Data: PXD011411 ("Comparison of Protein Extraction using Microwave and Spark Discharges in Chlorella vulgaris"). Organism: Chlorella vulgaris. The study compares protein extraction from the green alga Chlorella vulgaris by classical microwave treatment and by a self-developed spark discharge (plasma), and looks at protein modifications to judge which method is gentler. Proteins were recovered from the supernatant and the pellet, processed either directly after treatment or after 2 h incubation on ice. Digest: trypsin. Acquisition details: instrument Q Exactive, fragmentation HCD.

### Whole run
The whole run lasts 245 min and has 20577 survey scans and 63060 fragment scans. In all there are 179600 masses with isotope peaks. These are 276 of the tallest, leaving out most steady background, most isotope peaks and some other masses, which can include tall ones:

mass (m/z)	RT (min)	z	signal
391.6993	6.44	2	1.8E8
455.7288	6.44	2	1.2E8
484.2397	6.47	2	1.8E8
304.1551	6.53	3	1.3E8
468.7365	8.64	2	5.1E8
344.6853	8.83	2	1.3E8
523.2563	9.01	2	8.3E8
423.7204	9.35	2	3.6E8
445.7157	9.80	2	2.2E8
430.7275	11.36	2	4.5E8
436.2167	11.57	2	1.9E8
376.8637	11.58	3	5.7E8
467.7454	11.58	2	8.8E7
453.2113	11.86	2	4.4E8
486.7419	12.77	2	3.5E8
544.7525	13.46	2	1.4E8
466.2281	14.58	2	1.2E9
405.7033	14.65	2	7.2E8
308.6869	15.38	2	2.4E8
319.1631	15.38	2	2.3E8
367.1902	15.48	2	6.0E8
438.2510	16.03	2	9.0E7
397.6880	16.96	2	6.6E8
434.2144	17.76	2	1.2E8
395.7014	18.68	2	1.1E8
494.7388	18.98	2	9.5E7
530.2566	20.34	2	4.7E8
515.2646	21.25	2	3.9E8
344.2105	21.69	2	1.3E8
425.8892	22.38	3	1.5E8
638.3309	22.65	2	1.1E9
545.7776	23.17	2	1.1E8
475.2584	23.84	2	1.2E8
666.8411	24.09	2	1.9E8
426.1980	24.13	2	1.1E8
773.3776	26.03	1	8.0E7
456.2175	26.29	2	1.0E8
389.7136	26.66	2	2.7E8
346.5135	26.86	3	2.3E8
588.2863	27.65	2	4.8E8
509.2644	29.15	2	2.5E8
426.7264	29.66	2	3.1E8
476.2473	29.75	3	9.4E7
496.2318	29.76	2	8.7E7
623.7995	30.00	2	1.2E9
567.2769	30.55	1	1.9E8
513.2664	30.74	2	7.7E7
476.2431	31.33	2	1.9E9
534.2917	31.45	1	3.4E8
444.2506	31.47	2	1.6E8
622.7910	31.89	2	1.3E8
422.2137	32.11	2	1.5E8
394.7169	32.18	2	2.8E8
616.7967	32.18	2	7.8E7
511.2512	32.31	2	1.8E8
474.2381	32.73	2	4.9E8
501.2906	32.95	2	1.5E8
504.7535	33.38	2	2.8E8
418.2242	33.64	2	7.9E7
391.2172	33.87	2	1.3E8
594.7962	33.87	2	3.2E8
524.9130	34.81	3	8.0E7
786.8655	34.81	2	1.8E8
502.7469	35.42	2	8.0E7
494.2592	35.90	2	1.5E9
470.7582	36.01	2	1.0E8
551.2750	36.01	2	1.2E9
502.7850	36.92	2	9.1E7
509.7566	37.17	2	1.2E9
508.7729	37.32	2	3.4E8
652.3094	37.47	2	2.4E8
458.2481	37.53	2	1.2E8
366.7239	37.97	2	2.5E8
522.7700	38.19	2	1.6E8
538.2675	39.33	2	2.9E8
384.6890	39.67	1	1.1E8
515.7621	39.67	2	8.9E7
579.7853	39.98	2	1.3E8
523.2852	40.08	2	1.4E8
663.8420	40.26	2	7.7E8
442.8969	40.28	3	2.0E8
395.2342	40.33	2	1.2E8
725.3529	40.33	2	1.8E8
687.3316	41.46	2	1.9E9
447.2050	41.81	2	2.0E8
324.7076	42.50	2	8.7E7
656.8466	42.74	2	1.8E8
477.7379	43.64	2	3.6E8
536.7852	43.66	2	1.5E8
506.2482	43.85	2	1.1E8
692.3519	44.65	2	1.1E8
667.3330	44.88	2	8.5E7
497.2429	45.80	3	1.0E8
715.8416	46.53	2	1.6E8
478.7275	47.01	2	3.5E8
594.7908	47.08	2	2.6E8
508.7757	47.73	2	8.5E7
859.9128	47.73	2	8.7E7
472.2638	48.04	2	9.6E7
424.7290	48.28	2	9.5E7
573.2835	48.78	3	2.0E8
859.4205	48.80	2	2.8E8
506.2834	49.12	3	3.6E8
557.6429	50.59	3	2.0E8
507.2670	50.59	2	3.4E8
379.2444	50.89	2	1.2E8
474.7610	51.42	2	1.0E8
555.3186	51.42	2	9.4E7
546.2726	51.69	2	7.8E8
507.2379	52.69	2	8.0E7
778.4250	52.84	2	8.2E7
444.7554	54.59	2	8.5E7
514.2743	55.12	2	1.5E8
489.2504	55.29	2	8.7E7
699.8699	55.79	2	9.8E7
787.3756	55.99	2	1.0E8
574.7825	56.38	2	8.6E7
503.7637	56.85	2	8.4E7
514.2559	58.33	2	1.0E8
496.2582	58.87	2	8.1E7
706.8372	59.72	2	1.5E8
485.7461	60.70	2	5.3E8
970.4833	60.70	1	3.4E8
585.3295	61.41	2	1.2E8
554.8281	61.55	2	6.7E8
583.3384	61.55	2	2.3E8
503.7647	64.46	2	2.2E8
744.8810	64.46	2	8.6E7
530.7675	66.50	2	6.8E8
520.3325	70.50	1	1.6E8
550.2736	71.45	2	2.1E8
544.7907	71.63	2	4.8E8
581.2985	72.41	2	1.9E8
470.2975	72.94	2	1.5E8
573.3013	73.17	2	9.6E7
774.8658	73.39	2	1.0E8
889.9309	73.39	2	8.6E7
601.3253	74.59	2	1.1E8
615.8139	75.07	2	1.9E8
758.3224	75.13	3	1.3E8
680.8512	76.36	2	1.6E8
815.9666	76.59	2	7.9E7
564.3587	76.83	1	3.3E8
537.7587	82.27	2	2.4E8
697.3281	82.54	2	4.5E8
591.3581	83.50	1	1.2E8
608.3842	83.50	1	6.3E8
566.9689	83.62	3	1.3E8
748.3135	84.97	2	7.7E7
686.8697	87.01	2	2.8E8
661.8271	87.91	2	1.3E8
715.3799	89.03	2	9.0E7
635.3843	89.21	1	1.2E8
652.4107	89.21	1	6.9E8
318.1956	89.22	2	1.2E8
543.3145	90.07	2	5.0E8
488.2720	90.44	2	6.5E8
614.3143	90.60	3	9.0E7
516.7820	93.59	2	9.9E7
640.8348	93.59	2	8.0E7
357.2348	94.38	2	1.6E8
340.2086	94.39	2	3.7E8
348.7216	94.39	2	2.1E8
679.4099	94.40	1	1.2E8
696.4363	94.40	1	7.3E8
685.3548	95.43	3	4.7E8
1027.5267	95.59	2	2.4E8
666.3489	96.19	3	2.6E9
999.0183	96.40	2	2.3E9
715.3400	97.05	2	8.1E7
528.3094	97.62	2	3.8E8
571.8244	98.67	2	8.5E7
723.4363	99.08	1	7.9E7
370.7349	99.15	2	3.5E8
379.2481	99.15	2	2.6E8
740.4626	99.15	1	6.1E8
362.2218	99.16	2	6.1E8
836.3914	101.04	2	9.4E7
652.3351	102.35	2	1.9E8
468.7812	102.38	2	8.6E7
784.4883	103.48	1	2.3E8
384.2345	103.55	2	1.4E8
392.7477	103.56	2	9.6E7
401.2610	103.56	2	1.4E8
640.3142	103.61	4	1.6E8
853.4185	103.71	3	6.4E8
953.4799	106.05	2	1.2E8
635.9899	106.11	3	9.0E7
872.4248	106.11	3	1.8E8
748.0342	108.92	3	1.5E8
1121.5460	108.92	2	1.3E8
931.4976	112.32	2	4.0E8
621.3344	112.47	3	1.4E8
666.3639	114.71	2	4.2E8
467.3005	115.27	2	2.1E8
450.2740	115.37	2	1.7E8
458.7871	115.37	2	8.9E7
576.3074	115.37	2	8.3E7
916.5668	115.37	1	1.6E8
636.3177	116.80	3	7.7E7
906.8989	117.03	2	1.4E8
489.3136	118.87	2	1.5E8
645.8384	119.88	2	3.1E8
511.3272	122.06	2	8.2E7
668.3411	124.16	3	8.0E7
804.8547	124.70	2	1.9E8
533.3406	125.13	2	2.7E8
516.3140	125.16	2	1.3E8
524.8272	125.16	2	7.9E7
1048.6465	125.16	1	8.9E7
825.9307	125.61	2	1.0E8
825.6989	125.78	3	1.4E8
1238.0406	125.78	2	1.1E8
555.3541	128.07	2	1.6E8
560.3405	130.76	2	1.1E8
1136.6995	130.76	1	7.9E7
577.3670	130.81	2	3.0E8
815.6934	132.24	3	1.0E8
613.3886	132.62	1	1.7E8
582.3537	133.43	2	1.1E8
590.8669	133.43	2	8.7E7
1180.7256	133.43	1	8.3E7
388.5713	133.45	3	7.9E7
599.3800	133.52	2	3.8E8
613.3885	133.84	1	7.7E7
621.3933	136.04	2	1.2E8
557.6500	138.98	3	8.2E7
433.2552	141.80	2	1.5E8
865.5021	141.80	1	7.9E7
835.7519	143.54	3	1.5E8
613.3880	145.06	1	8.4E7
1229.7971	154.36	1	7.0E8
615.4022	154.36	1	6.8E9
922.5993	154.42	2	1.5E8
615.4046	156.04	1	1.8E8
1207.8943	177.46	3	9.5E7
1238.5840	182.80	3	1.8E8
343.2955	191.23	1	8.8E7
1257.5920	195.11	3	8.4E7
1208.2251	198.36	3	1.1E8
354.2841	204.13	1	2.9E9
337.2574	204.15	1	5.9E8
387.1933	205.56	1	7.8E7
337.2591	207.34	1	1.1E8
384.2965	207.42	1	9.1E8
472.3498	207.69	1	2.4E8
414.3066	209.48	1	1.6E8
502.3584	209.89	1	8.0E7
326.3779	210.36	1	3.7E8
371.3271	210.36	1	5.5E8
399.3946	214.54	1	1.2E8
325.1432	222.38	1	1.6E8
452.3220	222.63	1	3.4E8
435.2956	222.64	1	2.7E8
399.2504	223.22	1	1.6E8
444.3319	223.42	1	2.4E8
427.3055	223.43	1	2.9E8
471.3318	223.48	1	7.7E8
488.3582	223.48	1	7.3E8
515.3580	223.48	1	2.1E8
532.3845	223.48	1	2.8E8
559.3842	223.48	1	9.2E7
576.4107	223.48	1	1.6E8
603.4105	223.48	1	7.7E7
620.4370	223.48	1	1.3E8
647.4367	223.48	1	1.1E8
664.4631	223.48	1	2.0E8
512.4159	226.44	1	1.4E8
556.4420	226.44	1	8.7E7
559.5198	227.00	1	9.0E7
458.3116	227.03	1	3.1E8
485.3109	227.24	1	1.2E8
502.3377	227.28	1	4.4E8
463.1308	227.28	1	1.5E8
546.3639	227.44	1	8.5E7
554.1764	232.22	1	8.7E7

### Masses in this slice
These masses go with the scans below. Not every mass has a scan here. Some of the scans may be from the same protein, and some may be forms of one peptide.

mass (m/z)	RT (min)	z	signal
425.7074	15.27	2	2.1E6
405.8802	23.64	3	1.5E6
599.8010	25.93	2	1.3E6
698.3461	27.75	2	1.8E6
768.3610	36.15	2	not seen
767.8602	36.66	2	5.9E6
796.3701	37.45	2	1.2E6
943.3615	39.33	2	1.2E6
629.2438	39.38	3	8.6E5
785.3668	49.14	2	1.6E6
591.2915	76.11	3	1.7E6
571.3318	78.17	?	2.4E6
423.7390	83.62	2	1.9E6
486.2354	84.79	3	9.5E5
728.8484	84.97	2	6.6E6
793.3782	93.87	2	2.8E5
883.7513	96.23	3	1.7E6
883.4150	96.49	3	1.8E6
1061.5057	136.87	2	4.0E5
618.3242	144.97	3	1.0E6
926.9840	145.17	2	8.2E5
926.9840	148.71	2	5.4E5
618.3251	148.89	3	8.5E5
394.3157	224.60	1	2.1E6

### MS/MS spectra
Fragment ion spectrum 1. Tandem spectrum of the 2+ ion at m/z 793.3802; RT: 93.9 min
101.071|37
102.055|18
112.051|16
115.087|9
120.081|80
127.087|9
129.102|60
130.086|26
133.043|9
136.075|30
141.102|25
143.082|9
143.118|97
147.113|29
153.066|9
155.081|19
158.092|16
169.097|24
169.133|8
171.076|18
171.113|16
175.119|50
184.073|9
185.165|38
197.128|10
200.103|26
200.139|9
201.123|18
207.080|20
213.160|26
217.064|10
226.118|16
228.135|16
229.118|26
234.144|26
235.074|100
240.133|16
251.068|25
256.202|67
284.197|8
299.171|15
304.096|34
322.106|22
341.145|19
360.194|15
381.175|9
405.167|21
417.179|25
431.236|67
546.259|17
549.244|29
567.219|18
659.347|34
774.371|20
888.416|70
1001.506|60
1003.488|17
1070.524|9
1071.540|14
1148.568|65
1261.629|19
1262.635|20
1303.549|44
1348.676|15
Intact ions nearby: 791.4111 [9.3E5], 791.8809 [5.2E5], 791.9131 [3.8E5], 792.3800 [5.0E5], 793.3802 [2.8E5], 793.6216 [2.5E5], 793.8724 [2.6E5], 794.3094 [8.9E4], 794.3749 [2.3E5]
Peptide call: M(+15.99)SSLFINDLDAGAGR isolated at M+3, strong
Source protein: a variant or close relative of Ribulose bisphosphate carboxylase/oxygenase activase, chloroplastic (D9Q98_010593, A0A9D4TQR6)
Interpreted peaks:
b2: 235.074
F immonium: 120.081
y9: 888.416
y5: 431.236
y11: 1148.568
y10: 1001.506
y1: 175.119
b3-H2O: 304.096
y7: 659.347
internal-DL: 229.118
internal-AGA: 200.103
b4-H2O: 417.179
b3: 322.106
a2: 207.080
y8: 774.371
b2-CH4SO: 171.076
internal-SL: 201.123
y6: 546.259
y1-NH3: 158.092
internal-IN: 228.135
y13: 1348.676
y4: 360.194
b2-H2O: 217.064
internal-IN-CO: 200.139

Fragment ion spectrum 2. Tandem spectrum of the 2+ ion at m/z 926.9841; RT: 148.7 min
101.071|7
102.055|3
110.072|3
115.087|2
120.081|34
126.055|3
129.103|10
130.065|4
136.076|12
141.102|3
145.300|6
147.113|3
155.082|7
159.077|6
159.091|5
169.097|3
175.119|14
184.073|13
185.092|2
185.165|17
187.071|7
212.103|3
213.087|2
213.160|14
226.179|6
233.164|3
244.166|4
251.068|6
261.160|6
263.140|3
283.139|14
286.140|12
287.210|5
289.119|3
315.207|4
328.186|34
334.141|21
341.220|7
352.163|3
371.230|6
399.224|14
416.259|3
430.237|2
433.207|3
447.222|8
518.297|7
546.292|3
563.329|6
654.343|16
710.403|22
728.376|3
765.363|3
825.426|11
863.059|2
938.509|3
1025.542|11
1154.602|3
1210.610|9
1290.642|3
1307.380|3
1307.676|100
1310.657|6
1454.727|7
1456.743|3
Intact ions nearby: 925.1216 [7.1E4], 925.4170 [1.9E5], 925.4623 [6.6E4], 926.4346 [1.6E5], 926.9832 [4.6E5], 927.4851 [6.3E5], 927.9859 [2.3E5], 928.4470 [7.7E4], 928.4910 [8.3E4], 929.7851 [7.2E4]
Peptide call: LVDAFPGQSIDFFGAIR, moderate; alternatively LVDAFPGQSIDFFGALR, very weak
Source protein: Ribulose bisphosphate carboxylase/oxygenase activase, chloroplastic (D9Q98_010593, A0A9D4TQR6)
Interpreted peaks under the best match:
y12: 1307.676
F immonium: 120.081
b3: 328.186
y6: 710.403
internal-DAF: 334.141
a2: 185.165
y12^2: 654.343
b2: 213.160
b4: 399.224
internal-PGQ: 283.139
y1: 175.119
internal-VDA: 286.140
y7: 825.426
y9: 1025.542
y11: 1210.610
internal-PG: 155.082
a5: 518.297
internal-DA: 187.071
Q immonium: 101.071
y13: 1454.727
a4: 371.230
y5: 563.329
internal-DA-CO: 159.077
b5: 546.292
b12: 1290.642
internal-FFG: 352.163
y8: 938.509
internal-VDAF: 433.207
y4: 416.259

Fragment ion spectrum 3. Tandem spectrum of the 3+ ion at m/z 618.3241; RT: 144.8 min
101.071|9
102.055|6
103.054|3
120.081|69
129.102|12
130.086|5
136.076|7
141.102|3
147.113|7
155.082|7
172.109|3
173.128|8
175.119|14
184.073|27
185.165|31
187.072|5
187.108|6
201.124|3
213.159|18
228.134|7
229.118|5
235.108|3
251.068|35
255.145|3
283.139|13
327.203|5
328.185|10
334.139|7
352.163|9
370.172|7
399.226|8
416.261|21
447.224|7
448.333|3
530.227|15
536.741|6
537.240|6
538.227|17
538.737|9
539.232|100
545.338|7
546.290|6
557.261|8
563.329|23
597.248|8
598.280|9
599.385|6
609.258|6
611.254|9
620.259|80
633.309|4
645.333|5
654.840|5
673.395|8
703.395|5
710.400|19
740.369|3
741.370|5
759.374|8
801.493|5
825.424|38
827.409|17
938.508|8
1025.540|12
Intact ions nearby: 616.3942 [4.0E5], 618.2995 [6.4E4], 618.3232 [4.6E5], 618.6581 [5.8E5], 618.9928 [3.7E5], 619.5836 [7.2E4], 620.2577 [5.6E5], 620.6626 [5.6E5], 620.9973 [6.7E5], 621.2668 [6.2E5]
Peptide call: LVDAFPGQSIDFFGAIR, moderate; alternatively LVDAFPGQSIDFFGALR, very weak
Source protein: Ribulose bisphosphate carboxylase/oxygenase activase, chloroplastic (D9Q98_010593, A0A9D4TQR6)
Interpreted peaks under the best match:
F immonium: 120.081
y7: 825.424
a2: 185.165
y5: 563.329
y4: 416.261
y6: 710.400
b2: 213.159
y1: 175.119
internal-PGQ: 283.139
y9: 1025.540
b3: 328.185
Q immonium: 101.071
internal-PGQSID: 598.280
internal-FFG: 352.163
b4: 399.226
y8: 938.508
internal-PGQS: 370.172
internal-DAF: 334.139
b5: 546.290
y12-H2O^2: 645.333

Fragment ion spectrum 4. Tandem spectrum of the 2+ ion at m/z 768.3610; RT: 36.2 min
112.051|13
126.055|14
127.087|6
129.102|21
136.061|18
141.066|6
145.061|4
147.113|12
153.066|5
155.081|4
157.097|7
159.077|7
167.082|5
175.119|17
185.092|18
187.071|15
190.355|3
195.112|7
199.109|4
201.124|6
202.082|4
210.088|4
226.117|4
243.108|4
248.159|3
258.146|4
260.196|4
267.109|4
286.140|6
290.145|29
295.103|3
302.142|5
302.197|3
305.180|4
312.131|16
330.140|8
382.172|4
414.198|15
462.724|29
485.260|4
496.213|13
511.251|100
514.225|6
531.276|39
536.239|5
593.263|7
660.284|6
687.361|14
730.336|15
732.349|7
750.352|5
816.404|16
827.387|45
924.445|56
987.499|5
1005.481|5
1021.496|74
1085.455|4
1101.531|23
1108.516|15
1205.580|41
Peptide call: AGGGSPSPPPPEVDDR isolated at M+1, very strong
Source protein: Ribulose bisphosphate carboxylase/oxygenase activase, chloroplastic (D9Q98_010593, A0A9D4TQR6)
Interpreted peaks:
y9^2: 511.251
y9: 1021.496
y8: 924.445
y7: 827.387
y11: 1205.580
y2: 290.145
y8^2: 462.724
internal-SP: 185.092
y1: 175.119
b5-H2O: 312.131
y6: 730.336
y10: 1108.516
b7-H2O: 496.213
b5: 330.140
b8-H2O: 593.263
internal-PP: 195.112
internal-SP-CO: 157.097
b7: 514.225
internal-SP-H2O: 167.082
internal-GS: 145.061
internal-GGS: 202.082
b4: 243.108

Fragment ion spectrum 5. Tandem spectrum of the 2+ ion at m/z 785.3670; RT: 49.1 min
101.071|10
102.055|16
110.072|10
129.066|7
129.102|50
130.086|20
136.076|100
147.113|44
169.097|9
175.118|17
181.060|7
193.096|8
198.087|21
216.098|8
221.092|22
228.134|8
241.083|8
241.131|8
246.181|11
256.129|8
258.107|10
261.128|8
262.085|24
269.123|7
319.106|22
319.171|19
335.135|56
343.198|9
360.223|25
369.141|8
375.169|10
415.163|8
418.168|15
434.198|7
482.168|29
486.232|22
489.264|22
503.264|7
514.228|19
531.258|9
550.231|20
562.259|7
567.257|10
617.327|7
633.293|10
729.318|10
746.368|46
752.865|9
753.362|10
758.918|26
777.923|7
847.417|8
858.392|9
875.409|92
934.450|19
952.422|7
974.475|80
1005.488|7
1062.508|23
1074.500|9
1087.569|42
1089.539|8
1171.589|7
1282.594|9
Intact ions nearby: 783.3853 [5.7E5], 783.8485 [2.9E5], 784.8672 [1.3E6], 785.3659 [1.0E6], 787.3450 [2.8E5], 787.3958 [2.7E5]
Peptide call: YGNM(+15.99)LVEEQENVK isolated at M+1, very strong
Source protein: Ribulose bisphosphate carboxylase/oxygenase activase, chloroplastic (D9Q98_010593, A0A9D4TQR6)
Interpreted peaks:
Y immonium: 136.076
y7: 875.409
y8: 974.475
b3: 335.135
y1-H2O: 129.102
y6: 746.368
y1: 147.113
y9: 1087.569
b4: 482.168
y3: 360.223
internal-NM(+15.99): 262.085
internal-GNM(+15.99): 319.106
b2: 221.092
y4: 489.264
y1-NH3: 130.086
E immonium: 102.055
y2: 246.181
internal-NM(+15.99)L: 375.169
parent-CH4SO^2 isotope: 753.362
internal-EQ: 258.107
Q immonium: 101.071
parent-CH4SO^2: 752.865
y7-NH3: 858.392
y3-NH3: 343.198
b5-CH4SO: 531.258
internal-M(+15.99)L: 261.128
a2: 193.096
y5: 617.327
b8: 952.422

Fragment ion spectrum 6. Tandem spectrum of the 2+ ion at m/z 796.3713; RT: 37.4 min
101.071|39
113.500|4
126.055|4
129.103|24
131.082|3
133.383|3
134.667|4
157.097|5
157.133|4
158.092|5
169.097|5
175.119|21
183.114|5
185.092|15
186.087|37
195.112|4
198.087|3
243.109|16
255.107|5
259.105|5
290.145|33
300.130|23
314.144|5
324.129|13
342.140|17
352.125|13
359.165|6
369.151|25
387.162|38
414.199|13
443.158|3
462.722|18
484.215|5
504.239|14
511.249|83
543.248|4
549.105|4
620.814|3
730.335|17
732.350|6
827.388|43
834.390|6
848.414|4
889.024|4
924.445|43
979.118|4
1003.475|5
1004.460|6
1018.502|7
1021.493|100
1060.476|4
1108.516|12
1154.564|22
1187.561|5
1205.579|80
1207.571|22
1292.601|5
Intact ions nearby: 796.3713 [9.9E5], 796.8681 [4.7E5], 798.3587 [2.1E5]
Peptide call: (+57.02)-AGGGSPSPPPPEVDDR, moderate
Source protein: Ribulose bisphosphate carboxylase/oxygenase activase, chloroplastic (D9Q98_010593, A0A9D4TQR6), if the peptide is right
Interpreted peaks:
y9: 1021.493
y9^2: 511.249
y11: 1205.579
y7: 827.388
y8: 924.445
a1: 101.071
b5: 387.162
b2: 186.087
y2: 290.145
b5-H2O: 369.151
b4: 300.130
y1: 175.119
y8^2: 462.722
y6: 730.335
b3: 243.109
internal-SP: 185.092
y4: 504.239
y10: 1108.516
y9-NH3: 1004.460
a5: 359.165
a2: 158.092
internal-GGGS: 259.105
y12: 1292.601
internal-SP-CO: 157.097
b6: 484.215
y9-H2O: 1003.475
b13: 1187.561
internal-PP: 195.112

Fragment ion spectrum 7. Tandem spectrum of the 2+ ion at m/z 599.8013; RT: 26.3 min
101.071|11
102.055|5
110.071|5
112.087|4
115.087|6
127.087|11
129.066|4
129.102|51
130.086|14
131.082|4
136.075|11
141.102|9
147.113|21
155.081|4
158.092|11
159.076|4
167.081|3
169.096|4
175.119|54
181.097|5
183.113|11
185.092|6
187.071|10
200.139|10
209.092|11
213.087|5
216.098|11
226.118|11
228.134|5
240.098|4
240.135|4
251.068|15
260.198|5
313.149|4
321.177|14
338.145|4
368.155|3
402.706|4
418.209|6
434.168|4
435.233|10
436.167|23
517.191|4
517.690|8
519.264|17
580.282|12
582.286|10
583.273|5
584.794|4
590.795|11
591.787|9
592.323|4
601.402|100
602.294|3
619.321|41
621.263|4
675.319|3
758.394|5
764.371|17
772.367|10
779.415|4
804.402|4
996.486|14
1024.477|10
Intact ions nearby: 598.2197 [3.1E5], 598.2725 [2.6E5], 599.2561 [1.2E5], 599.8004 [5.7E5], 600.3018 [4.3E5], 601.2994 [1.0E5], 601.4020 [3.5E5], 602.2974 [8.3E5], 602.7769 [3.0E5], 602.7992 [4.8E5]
Peptide call: (-17.03)-QPSQRPSPYR, strong
Source protein: Ribulose bisphosphate carboxylase/oxygenase activase, chloroplastic (D9Q98_010593, A0A9D4TQR6)
Interpreted peaks:
y1: 175.119
y5: 619.321
b7: 764.371
a9: 996.486
b5: 580.282
Q immonium: 101.071
y1-NH3: 158.092
parent-H2O^2: 590.795
Y immonium: 136.075
b2: 209.092
y3: 435.233
b9: 1024.477
y3-NH3: 418.209
y6-NH3: 758.394
a2: 181.097
R-NH3 immonium: 112.087
internal-PSQ: 313.149
y5-NH3: 602.294

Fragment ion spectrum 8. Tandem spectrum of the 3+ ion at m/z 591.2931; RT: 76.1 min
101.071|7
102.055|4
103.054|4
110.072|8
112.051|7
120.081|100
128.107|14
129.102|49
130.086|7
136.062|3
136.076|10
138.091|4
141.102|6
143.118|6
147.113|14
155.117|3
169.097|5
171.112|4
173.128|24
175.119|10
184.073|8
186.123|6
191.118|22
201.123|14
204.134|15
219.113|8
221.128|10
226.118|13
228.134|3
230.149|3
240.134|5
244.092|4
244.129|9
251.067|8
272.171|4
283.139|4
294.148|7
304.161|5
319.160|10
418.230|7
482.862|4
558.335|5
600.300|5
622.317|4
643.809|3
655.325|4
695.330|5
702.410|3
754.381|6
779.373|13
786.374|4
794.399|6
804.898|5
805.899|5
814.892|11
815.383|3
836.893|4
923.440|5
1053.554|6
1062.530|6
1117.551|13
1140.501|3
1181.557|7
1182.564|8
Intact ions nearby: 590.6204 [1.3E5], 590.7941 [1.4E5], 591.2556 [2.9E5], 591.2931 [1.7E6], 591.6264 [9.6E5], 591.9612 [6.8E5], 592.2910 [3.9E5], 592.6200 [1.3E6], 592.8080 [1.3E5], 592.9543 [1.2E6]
Peptide call: VTFDKPSM(+15.99)DLNTLM(+15.99)K, very strong
Source protein: Ribulose bisphosphate carboxylase/oxygenase activase, chloroplastic (D9Q98_010593, A0A9D4TQR6)
Interpreted peaks:
F immonium: 120.081
y1-H2O: 129.102
a2: 173.128
b2: 201.123
y1: 147.113
y10-CH4SO: 1117.551
y10 isotope: 1182.564
y1-NH3: 130.086
y10: 1181.557
y2: 294.148
y14-CH4SO^2: 804.898
y5: 622.317
y13^2: 786.374
y14^2: 836.893
y11^2: 655.325
y2-CH4SO: 230.149

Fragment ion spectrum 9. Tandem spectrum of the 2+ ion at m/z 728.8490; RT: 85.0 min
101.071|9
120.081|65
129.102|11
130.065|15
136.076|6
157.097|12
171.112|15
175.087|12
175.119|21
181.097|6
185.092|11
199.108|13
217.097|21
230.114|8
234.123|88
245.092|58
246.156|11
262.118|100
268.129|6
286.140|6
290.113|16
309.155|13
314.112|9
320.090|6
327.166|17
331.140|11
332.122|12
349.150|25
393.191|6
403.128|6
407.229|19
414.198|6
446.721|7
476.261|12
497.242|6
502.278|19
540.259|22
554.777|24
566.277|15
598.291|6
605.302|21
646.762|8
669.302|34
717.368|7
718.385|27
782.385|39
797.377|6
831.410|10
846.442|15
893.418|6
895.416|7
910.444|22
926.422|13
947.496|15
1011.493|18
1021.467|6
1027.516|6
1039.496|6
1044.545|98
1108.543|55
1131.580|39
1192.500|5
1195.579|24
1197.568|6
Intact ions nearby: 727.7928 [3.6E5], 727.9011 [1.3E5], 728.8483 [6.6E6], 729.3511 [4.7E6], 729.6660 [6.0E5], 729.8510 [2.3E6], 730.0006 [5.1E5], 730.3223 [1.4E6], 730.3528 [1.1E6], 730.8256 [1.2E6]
Peptide call: NFSPTQLEFM(+15.99)AR, very strong
Source protein: Ribulose bisphosphate carboxylase/oxygenase activase, chloroplastic (D9Q98_010593, A0A9D4TQR6)
Interpreted peaks:
b2: 262.118
y9-CH4SO: 1044.545
a2: 234.123
F immonium: 120.081
b2-NH3: 245.092
y9: 1108.543
y10-CH4SO: 1131.580
y6: 782.385
y5: 669.302
y6-CH4SO: 718.385
b3: 349.150
y10: 1195.579
y9^2: 554.777
y4: 540.259
y7: 910.444
y5-CH4SO: 605.302
y1: 175.119
y8: 1011.493
internal-PTQ: 327.166
internal-PT-CO: 171.112
y8-CH4SO: 947.496
y7-CH4SO: 846.442
internal-PT: 199.108
internal-PTQ-H2O: 309.155
y4-CH4SO: 476.261
b3-NH3: 332.122
internal-SP-CO: 157.097
b3-H2O: 331.140
y2: 246.156
internal-SP: 185.092
Q immonium: 101.071
internal-TQ: 230.114
y7-H2O^2: 446.721
y7-NH3: 893.418
y10^2: 598.291
internal-SPT-H2O: 268.129
y3: 393.191
internal-SPT: 286.140
y8-H2O^2: 497.242
internal-PT-H2O: 181.097
internal-SPTQ: 414.198

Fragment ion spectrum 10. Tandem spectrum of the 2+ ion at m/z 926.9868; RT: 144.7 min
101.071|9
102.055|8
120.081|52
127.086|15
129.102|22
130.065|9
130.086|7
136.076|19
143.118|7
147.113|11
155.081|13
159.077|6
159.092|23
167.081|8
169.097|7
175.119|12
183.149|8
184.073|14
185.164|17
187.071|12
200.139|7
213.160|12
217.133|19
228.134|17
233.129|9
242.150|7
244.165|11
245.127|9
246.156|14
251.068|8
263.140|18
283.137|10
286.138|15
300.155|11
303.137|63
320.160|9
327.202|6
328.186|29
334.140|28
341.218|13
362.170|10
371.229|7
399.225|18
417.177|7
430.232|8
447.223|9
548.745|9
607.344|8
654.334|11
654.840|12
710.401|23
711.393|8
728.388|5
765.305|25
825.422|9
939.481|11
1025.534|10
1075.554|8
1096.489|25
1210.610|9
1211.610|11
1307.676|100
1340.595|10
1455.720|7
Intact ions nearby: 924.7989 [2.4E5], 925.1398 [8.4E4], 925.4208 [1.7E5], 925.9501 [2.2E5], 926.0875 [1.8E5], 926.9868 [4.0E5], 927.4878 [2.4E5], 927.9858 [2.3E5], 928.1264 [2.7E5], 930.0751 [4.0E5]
Peptide call: LVDAFPGQSIDFFGAIR, moderate; alternatively LVDAFPGQSIDFFGALR, very weak
Source protein: Ribulose bisphosphate carboxylase/oxygenase activase, chloroplastic (D9Q98_010593, A0A9D4TQR6)
Interpreted peaks under the best match:
y12: 1307.676
F immonium: 120.081
b3: 328.186
internal-DAF: 334.140
y6: 710.401
b4: 399.225
a2: 185.164
internal-VDA: 286.138
b2: 213.160
y12^2 isotope: 654.840
y1: 175.119
y12^2: 654.334
y11 isotope: 1211.610
y9: 1025.534
Q immonium: 101.071
y7: 825.422
y11: 1210.610
internal-GAI: 242.150
a4: 371.229

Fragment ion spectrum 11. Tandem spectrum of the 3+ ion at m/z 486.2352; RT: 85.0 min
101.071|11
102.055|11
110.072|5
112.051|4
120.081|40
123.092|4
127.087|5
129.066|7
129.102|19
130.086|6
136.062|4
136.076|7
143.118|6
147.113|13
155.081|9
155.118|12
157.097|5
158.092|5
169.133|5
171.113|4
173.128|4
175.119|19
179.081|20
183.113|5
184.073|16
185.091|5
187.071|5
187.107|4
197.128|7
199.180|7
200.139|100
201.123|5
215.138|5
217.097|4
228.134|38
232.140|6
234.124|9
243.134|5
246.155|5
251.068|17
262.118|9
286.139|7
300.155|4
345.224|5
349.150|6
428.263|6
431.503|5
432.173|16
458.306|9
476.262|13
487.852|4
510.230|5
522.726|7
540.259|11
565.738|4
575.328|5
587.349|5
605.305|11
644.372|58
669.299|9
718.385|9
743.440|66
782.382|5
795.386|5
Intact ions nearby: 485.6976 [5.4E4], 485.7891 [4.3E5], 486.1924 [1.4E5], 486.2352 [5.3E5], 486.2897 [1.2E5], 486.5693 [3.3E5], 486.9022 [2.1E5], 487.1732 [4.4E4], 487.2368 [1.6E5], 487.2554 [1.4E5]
The same neutral mass as scan 9, at another charge and at about the same time. Shared peaks include that scan's b2, b3, y1, y2, y4, y5 and y6.
Peptide call: NFSPTQLEFM(+15.99)AR, very strong
Source protein: Ribulose bisphosphate carboxylase/oxygenase activase, chloroplastic (D9Q98_010593, A0A9D4TQR6)
Interpreted peaks:
F immonium: 120.081
y1: 175.119
y4-CH4SO: 476.262
y5-CH4SO: 605.305
Q immonium: 101.071
y4: 540.259
E immonium: 102.055
y5: 669.299
b2: 262.118
y6-CH4SO: 718.385
a2: 234.124
b3: 349.150
y1-NH3: 158.092
y6: 782.382
y2: 246.155

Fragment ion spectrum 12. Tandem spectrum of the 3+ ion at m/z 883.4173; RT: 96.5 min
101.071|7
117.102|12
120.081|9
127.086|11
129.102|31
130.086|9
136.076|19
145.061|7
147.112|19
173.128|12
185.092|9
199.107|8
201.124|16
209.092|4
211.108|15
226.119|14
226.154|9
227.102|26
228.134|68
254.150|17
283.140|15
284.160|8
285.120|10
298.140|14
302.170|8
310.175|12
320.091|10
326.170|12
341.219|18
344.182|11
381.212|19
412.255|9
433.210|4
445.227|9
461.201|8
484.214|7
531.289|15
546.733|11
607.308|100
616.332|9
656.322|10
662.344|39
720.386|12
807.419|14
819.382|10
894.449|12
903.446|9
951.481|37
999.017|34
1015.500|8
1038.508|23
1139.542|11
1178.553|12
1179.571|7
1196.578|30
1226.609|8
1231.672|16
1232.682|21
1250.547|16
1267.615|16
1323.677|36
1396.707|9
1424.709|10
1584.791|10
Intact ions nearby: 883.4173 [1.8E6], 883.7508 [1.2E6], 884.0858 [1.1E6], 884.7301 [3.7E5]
Peptide call: VQLADEYM(+15.99)SGASLAGTSGSSLPEAYK, very strong
Source protein: Ribulose bisphosphate carboxylase/oxygenase activase, chloroplastic (D9Q98_010593, A0A9D4TQR6)
Interpreted peaks:
y5: 607.308
b2: 228.134
y9: 951.481
y1-H2O: 129.102
y12: 1196.578
internal-PE: 227.102
y10: 1038.508
Y immonium: 136.076
y3: 381.212
y1: 147.112
b3: 341.219
internal-SL: 201.124
y13: 1267.615
b2-NH3: 211.108
internal-PEA: 298.140
y7: 807.419
y12-H2O: 1178.553
y6: 720.386
y8: 894.449
internal-SL-CO: 173.128
y2: 310.175
y11: 1139.542
b6: 656.322
b7: 819.382
y1-NH3: 130.086
b4: 412.255
internal-PEAY: 461.201
internal-PE-CO: 199.107
Q immonium: 101.071
internal-SG: 145.061
internal-PE-H2O: 209.092

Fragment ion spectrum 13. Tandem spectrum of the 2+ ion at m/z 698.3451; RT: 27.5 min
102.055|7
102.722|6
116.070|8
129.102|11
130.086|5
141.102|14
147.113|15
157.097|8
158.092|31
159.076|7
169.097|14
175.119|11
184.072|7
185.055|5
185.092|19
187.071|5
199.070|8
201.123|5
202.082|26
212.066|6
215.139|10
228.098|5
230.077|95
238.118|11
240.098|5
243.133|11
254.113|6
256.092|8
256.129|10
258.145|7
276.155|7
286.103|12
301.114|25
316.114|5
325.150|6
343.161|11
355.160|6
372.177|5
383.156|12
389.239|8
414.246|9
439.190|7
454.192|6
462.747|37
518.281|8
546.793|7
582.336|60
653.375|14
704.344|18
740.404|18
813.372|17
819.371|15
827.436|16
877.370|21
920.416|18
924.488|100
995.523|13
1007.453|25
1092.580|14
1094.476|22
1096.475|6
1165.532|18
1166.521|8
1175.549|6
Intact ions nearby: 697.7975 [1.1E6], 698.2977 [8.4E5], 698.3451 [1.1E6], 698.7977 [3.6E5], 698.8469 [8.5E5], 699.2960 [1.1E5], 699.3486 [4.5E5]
Peptide call: ESSPAPSSAPAPAAR, very strong
Source protein: Ribulose bisphosphate carboxylase/oxygenase activase, chloroplastic (D9Q98_010593, A0A9D4TQR6)
Interpreted peaks:
y10: 924.488
y6: 582.336
y10^2: 462.747
y1-NH3: 158.092
y8: 740.404
y9: 827.436
y12: 1092.580
y7: 653.375
y11: 995.523
b3-H2O: 286.103
b4-H2O: 383.156
internal-SSPA: 343.161
internal-SPA-H2O: 238.118
y1: 175.119
internal-SPA: 256.129
y4: 414.246
b2-H2O: 199.070
y12^2: 546.793
a1: 102.055
b5-H2O: 454.192

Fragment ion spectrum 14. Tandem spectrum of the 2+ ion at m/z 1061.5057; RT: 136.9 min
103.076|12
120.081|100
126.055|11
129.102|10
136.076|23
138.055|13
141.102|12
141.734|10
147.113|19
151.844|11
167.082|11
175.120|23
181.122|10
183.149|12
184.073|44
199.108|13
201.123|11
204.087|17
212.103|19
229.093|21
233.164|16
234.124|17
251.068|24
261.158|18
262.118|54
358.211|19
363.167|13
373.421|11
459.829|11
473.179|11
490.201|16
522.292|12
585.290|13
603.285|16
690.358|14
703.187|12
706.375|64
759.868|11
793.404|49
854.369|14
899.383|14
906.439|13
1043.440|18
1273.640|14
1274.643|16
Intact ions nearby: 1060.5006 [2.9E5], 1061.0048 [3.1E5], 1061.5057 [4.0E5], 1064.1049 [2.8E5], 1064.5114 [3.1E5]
Peptide call: NFNNIEDGFYISPSFLDK isolated at M+2, strong
Source protein: a variant or close relative of Ribulose bisphosphate carboxylase/oxygenase activase, chloroplastic (D9Q98_010593, A0A9D4TQR6)
Interpreted peaks:
F immonium: 120.081
y6: 706.375
b2: 262.118
y7: 793.404
Y immonium: 136.076
internal-NN: 229.093
y1: 147.113
internal-FL: 261.158
a2: 234.124
b5: 603.285
b4: 490.201
y11 isotope: 1274.643
internal-FL-CO: 233.164
y11: 1273.640
y4: 522.292
internal-IS: 201.123
b4-NH3: 473.179
y1-H2O: 129.102

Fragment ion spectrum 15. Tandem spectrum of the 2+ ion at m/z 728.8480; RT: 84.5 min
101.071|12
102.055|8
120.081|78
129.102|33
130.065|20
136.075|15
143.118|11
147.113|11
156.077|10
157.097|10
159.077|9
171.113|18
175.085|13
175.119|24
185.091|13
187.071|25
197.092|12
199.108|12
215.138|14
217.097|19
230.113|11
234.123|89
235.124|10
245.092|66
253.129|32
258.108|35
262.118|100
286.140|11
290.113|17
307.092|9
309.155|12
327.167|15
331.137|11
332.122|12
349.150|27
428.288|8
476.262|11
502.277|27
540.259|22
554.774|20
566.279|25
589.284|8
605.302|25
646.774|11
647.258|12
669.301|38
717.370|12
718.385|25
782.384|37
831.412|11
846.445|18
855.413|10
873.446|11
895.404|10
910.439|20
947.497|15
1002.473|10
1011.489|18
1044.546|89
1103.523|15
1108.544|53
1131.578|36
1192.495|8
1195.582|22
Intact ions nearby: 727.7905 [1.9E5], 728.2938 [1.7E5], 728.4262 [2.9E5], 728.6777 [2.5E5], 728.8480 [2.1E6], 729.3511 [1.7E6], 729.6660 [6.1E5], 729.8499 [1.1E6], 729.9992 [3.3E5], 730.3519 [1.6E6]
The same precursor as scan 9. The peaks in common include scan 9's y4, y5, y6, y7, y8, y9, y9^2 and y10.
Peptide call: NFSPTQLEFM(+15.99)AR, very strong
Source protein: Ribulose bisphosphate carboxylase/oxygenase activase, chloroplastic (D9Q98_010593, A0A9D4TQR6)
Interpreted peaks:
b2: 262.118
y9-CH4SO: 1044.546
a2: 234.123
F immonium: 120.081
b2-NH3: 245.092
y9: 1108.544
y5: 669.301
y6: 782.384
y10-CH4SO: 1131.578
b3: 349.150
y6-CH4SO: 718.385
y5-CH4SO: 605.302
y1: 175.119
y10: 1195.582
y4: 540.259
y9^2: 554.774
y7: 910.439
internal-PT-CO: 171.113
y8: 1011.489
y7-CH4SO: 846.445
y8-CH4SO: 947.497
internal-PTQ: 327.167
internal-SP: 185.091
internal-PT: 199.108
internal-PTQ-H2O: 309.155
b3-NH3: 332.122
Q immonium: 101.071
y4-CH4SO: 476.262
b3-H2O: 331.137
internal-SPT: 286.140
internal-TQ: 230.113
internal-SP-CO: 157.097
E immonium: 102.055
y10-H2O^2: 589.284

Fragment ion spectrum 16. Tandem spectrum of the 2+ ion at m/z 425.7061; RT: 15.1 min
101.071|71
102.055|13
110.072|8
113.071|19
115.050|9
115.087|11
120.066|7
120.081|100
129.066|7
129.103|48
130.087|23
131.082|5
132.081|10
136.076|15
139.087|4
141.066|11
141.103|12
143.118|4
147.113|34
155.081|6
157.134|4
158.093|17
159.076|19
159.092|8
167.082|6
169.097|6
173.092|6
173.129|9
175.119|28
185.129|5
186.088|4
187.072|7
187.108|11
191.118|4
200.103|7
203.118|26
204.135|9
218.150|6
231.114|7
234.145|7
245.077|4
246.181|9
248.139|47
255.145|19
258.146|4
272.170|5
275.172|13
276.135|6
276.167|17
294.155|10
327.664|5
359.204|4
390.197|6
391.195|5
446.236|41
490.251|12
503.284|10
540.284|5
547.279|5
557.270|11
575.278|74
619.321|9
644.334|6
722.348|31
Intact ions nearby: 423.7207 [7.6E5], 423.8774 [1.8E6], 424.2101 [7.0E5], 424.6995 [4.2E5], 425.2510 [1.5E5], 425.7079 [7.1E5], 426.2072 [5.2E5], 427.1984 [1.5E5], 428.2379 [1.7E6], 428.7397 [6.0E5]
Peptide call: (+57.02)-AFESSPR, strong
Source protein: Ribulose bisphosphate carboxylase/oxygenase activase, chloroplastic (D9Q98_010593, A0A9D4TQR6)
Interpreted peaks:
F immonium: 120.081
y5: 575.278
a1: 101.071
a2: 248.139
y4: 446.236
y6: 722.348
y1: 175.119
y2-NH3: 255.145
y1-NH3: 158.093
E immonium: 102.055
y5-H2O: 557.270
b1: 129.066
b2: 276.135
y2: 272.170
y3: 359.204

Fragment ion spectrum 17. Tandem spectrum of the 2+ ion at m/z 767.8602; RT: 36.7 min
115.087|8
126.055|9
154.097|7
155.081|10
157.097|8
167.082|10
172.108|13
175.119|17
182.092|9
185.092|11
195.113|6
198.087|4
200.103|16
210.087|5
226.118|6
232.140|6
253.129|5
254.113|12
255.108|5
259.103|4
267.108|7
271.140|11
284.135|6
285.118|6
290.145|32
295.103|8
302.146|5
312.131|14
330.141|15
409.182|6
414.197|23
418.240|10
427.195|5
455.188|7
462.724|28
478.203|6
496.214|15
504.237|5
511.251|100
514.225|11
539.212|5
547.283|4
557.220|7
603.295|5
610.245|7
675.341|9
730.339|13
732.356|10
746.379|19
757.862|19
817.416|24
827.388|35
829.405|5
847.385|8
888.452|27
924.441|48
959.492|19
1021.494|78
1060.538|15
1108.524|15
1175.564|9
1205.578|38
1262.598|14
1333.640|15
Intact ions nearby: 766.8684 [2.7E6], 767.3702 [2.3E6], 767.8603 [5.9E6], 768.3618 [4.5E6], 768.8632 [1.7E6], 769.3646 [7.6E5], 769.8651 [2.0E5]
Peptide call: AGGGSPSPPPPEVDDR, very strong
Source protein: Ribulose bisphosphate carboxylase/oxygenase activase, chloroplastic (D9Q98_010593, A0A9D4TQR6)
Interpreted peaks:
y9^2: 511.251
y9: 1021.494
y8: 924.441
y11: 1205.578
y7: 827.388
y2: 290.145
y8^2: 462.724
y1: 175.119
y10: 1108.524
b5: 330.141
b7-H2O: 496.214
b5-H2O: 312.131
y6: 730.339
b7: 514.225
internal-SP: 185.092
internal-SP-H2O: 167.082
internal-SP-CO: 157.097
internal-PP: 195.113
b6-H2O: 409.182
y11^2: 603.295
y4: 504.237
a5: 302.146
b6: 427.195
internal-GGGS: 259.103
Likely co-fragmented peptide: QAASDTAAAAQESVGR [z=2] - b2 200.103, y2 232.140, b3 271.140, y4 418.240, y5 547.283, y6 675.341, y7 746.379, y8 817.416, y9 888.452, y10 959.492, y11 1060.538, y12 1175.564, y13 1262.598, y14 1333.640

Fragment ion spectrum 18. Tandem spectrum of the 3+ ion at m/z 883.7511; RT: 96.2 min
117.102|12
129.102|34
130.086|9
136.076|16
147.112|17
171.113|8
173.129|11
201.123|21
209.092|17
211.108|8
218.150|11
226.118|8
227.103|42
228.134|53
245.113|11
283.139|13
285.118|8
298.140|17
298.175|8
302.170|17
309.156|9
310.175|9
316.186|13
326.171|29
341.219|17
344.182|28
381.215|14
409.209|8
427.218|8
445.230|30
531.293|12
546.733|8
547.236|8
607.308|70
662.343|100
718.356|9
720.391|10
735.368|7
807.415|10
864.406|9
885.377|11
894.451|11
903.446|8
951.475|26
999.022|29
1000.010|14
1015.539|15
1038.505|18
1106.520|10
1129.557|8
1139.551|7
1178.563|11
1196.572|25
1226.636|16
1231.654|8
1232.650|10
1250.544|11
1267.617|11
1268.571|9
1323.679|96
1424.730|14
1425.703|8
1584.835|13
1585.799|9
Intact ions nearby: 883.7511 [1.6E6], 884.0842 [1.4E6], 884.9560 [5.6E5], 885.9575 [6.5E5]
Peptide call: VQLADEYM(+15.99)SGASLAGTSGSSLPEAYK isolated at M+1, very strong
Source protein: Ribulose bisphosphate carboxylase/oxygenase activase, chloroplastic (D9Q98_010593, A0A9D4TQR6)
Interpreted peaks:
y5: 607.308
b2: 228.134
y1-H2O: 129.102
y9: 951.475
y12: 1196.572
y10: 1038.505
internal-PEA: 298.140
b3: 341.219
y1: 147.112
Y immonium: 136.076
y3: 381.215
y13: 1267.617
y8: 894.451
y12-H2O: 1178.563
b12-H2O: 1250.544
y6: 720.391
y7: 807.415
y1-NH3: 130.086
y2: 310.175
internal-SLP: 298.175
internal-SLPE: 427.218
b2-NH3: 211.108
y11: 1139.551

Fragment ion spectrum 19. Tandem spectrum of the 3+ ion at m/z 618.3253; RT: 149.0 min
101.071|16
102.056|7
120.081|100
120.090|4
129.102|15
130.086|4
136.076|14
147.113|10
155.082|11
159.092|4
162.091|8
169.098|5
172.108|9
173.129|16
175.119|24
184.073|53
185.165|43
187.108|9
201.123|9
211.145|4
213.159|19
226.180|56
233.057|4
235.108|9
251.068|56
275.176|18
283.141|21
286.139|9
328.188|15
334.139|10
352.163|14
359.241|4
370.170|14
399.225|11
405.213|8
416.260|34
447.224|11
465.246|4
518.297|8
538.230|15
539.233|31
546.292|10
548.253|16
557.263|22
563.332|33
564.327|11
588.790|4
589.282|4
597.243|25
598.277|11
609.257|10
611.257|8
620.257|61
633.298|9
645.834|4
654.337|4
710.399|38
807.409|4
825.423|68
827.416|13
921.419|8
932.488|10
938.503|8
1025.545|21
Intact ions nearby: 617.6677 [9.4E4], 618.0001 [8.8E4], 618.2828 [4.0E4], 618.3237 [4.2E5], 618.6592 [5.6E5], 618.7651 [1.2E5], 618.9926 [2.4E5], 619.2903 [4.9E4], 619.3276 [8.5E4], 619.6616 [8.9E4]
Peptide call: LVDAFPGQSIDFFGAIR, moderate; alternatively LVDAFPGQSIDFFGALR, very weak
Source protein: Ribulose bisphosphate carboxylase/oxygenase activase, chloroplastic (D9Q98_010593, A0A9D4TQR6)
Interpreted peaks under the best match:
F immonium: 120.081
y7: 825.423
a2: 185.165
y6: 710.399
y4: 416.260
y5: 563.332
y1: 175.119
y9: 1025.545
internal-PGQ: 283.141
b2: 213.159
Q immonium: 101.071
b3: 328.188
internal-PGQS: 370.170
internal-FFG: 352.163
b4: 399.225
internal-DAF: 334.139
b5: 546.292
internal-VDA: 286.139
y8: 938.503
a5: 518.297
y12^2: 654.337
y7-H2O: 807.409
y12-NH3^2: 645.834
y3: 359.241

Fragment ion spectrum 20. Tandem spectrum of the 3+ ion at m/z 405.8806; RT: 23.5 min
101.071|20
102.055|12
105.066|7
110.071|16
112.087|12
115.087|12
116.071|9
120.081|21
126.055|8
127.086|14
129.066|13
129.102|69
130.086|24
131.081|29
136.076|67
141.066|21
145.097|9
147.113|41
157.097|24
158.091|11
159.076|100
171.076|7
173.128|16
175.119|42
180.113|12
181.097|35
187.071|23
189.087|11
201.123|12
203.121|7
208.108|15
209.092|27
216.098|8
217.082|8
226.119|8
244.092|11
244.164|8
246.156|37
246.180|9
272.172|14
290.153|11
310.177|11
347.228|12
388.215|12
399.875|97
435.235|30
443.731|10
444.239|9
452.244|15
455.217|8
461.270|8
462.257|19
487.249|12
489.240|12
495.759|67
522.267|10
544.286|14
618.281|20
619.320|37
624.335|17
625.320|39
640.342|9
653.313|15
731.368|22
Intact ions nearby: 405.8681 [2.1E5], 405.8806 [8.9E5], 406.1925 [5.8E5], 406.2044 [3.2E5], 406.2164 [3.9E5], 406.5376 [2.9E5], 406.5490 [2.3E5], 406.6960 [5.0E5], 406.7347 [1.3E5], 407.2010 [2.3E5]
Compared with scan 7, this peptide measures about 17.03 Da heavier. The peaks in common include that scan's y1, y3 and y5. Moved by the same mass: scan 7's b2 to 226.119.
Peptide call: QPSQRPSPYR, very strong
Source protein: Ribulose bisphosphate carboxylase/oxygenase activase, chloroplastic (D9Q98_010593, A0A9D4TQR6)
Interpreted peaks:
parent-H2O^3: 399.875
y8^2: 495.759
Y immonium: 136.076
y1: 175.119
y5: 619.320
y3: 435.235
b2-NH3: 209.092
a1: 101.071
b2-H2O: 208.108
y7^2: 452.244
y9^2: 544.286
y6^2: 388.215
y8-NH3^2: 487.249
R-NH3 immonium: 112.087
b5-H2O^2: 290.153
y1-NH3: 158.091
y7-NH3^2: 443.731
y4: 522.267
b2: 226.119

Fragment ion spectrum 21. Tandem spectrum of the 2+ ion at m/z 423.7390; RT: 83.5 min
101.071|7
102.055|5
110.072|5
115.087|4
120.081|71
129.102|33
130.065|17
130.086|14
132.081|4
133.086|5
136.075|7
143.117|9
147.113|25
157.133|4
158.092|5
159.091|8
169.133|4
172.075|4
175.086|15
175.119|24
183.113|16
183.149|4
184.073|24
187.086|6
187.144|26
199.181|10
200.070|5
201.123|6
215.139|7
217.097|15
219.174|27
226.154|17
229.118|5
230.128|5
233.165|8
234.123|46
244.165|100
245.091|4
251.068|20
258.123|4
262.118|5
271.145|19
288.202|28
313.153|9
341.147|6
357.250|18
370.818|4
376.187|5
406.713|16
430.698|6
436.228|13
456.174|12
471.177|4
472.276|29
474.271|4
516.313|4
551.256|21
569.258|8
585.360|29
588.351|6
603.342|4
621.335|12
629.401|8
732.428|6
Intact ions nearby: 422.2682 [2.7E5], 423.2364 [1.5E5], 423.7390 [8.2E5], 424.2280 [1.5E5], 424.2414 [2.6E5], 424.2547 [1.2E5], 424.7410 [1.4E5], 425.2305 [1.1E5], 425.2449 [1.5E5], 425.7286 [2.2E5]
Peptide call: NFLDLPK, very strong
Source protein: Ribulose bisphosphate carboxylase/oxygenase activase, chloroplastic (D9Q98_010593, A0A9D4TQR6)
Interpreted peaks:
y2: 244.165
F immonium: 120.081
a2: 234.123
y1-H2O: 129.102
y5: 585.360
y4: 472.276
y1: 147.113
y3: 357.250
y2-H2O: 226.154
y1-NH3: 130.086
y6: 732.428
internal-FLD: 376.187
b2: 262.118
b2-NH3: 245.091

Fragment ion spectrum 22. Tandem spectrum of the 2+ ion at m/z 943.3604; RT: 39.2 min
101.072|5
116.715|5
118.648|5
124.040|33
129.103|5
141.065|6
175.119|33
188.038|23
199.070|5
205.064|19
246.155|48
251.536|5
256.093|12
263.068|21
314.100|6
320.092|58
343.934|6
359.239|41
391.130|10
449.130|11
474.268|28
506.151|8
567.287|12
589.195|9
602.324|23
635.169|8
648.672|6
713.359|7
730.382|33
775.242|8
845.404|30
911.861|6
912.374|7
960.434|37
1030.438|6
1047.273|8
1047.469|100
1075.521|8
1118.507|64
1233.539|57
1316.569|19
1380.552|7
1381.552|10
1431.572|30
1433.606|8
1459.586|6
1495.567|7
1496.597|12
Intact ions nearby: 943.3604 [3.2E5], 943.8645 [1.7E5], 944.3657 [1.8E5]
Peptide call: GM(+15.99)DADM(+15.99)DASDDQQDIAR, very strong
Source protein: Ribulose bisphosphate carboxylase/oxygenase activase, chloroplastic (D9Q98_010593, A0A9D4TQR6)
Interpreted peaks:
y9: 1047.469
y10: 1118.507
b3: 320.092
y11: 1233.539
y2: 246.155
y3: 359.239
y8: 960.434
y1: 175.119
y6: 730.382
y7: 845.404
y4: 474.268
y5: 602.324
internal-M(+15.99)D: 263.068
y12-CH4SO: 1316.569
b2: 205.064
b3-CH4SO: 256.093
internal-M(+15.99)DAD: 449.130
y12 isotope: 1381.552
b4: 391.130
b6-CH4SO: 589.195
b6-H2O: 635.169
b5: 506.151
y13: 1495.567
y12: 1380.552
y6-NH3: 713.359
b2-CH4SO: 141.065
y9-NH3: 1030.438
Q immonium: 101.072

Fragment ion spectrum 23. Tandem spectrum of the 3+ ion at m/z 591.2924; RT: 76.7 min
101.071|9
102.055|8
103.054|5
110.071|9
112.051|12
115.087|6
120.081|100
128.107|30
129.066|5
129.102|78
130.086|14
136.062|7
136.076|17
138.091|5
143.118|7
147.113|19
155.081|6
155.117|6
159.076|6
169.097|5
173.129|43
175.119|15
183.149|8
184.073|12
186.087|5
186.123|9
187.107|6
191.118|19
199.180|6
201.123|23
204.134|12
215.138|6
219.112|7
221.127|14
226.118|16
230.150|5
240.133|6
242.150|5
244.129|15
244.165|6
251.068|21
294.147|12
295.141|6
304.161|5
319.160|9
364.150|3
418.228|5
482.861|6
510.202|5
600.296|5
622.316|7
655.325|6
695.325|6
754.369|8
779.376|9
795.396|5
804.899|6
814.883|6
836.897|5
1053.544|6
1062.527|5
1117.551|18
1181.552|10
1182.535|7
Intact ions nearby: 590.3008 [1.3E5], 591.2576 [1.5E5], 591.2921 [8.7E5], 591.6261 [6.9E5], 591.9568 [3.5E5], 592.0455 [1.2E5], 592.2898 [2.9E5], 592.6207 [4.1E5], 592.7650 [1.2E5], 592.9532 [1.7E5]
Same precursor as scan 8. Recurring here: scan 8's b2, y1, y2, y5, y10, y11^2 and y14^2.
Peptide call: VTFDKPSM(+15.99)DLNTLM(+15.99)K, very strong
Source protein: Ribulose bisphosphate carboxylase/oxygenase activase, chloroplastic (D9Q98_010593, A0A9D4TQR6)
Interpreted peaks:
F immonium: 120.081
y1-H2O: 129.102
a2: 173.129
b2: 201.123
y1: 147.113
y10-CH4SO: 1117.551
y1-NH3: 130.086
y2: 294.147
y10: 1181.552
y5: 622.316
y14-CH4SO^2: 804.899
y11^2: 655.325
y14^2: 836.897
y2-CH4SO: 230.150
internal-TFD: 364.150

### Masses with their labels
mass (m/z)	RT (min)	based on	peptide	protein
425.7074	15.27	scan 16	(+57.02)-AFESSPR	Ribulose bisphosphate carboxylase/oxygenase activase, chloroplastic (A0A9D4TQR6)
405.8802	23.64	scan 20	QPSQRPSPYR	Ribulose bisphosphate carboxylase/oxygenase activase, chloroplastic (A0A9D4TQR6)
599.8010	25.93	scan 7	(-17.03)-QPSQRPSPYR	Ribulose bisphosphate carboxylase/oxygenase activase, chloroplastic (A0A9D4TQR6)
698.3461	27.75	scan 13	ESSPAPSSAPAPAAR	Ribulose bisphosphate carboxylase/oxygenase activase, chloroplastic (A0A9D4TQR6)
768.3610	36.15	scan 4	AGGGSPSPPPPEVDDR isolated at M+1	Ribulose bisphosphate carboxylase/oxygenase activase, chloroplastic (A0A9D4TQR6)
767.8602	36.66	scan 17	AGGGSPSPPPPEVDDR	Ribulose bisphosphate carboxylase/oxygenase activase, chloroplastic (A0A9D4TQR6)
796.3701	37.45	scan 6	(+57.02)-AGGGSPSPPPPEVDDR (uncertain)	Ribulose bisphosphate carboxylase/oxygenase activase, chloroplastic (A0A9D4TQR6), if the peptide is right
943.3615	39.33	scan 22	GM(+15.99)DADM(+15.99)DASDDQQDIAR	Ribulose bisphosphate carboxylase/oxygenase activase, chloroplastic (A0A9D4TQR6)
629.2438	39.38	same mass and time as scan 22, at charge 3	GM(+15.99)DADM(+15.99)DASDDQQDIAR	Ribulose bisphosphate carboxylase/oxygenase activase, chloroplastic (A0A9D4TQR6)
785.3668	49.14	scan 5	YGNM(+15.99)LVEEQENVK isolated at M+1	Ribulose bisphosphate carboxylase/oxygenase activase, chloroplastic (A0A9D4TQR6)
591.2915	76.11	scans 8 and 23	VTFDKPSM(+15.99)DLNTLM(+15.99)K	Ribulose bisphosphate carboxylase/oxygenase activase, chloroplastic (A0A9D4TQR6)
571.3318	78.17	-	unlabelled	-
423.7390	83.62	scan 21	NFLDLPK	Ribulose bisphosphate carboxylase/oxygenase activase, chloroplastic (A0A9D4TQR6)
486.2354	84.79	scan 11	NFSPTQLEFM(+15.99)AR	Ribulose bisphosphate carboxylase/oxygenase activase, chloroplastic (A0A9D4TQR6)
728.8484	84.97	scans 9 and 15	NFSPTQLEFM(+15.99)AR	Ribulose bisphosphate carboxylase/oxygenase activase, chloroplastic (A0A9D4TQR6)
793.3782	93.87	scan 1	M(+15.99)SSLFINDLDAGAGR isolated at M+3	a variant or close relative of Ribulose bisphosphate carboxylase/oxygenase activase, chloroplastic (A0A9D4TQR6)
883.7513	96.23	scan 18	VQLADEYM(+15.99)SGASLAGTSGSSLPEAYK isolated at M+1	Ribulose bisphosphate carboxylase/oxygenase activase, chloroplastic (A0A9D4TQR6)
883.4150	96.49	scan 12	VQLADEYM(+15.99)SGASLAGTSGSSLPEAYK	Ribulose bisphosphate carboxylase/oxygenase activase, chloroplastic (A0A9D4TQR6)
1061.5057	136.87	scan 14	NFNNIEDGFYISPSFLDK isolated at M+2	a variant or close relative of Ribulose bisphosphate carboxylase/oxygenase activase, chloroplastic (A0A9D4TQR6)
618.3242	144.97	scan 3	LVDAFPGQSIDFFGAIR (I or L uncertain)	Ribulose bisphosphate carboxylase/oxygenase activase, chloroplastic (A0A9D4TQR6)
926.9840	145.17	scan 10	LVDAFPGQSIDFFGAIR (I or L uncertain)	Ribulose bisphosphate carboxylase/oxygenase activase, chloroplastic (A0A9D4TQR6)
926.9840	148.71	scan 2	LVDAFPGQSIDFFGAIR (I or L uncertain)	Ribulose bisphosphate carboxylase/oxygenase activase, chloroplastic (A0A9D4TQR6)
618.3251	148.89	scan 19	LVDAFPGQSIDFFGAIR (I or L uncertain)	Ribulose bisphosphate carboxylase/oxygenase activase, chloroplastic (A0A9D4TQR6)
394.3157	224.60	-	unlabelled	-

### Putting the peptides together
- Scans 1, 2, 3, 4, 5, 7, 8, 9, 10, 11, 12, 13, 14, 15, 16, 17, 18, 19, 20, 21, 22 and 23: 13 peptides of Ribulose bisphosphate carboxylase/oxygenase activase, chloroplastic (D9Q98_010593, A0A9D4TQR6) or of its close relatives. Scan 6 may belong here too.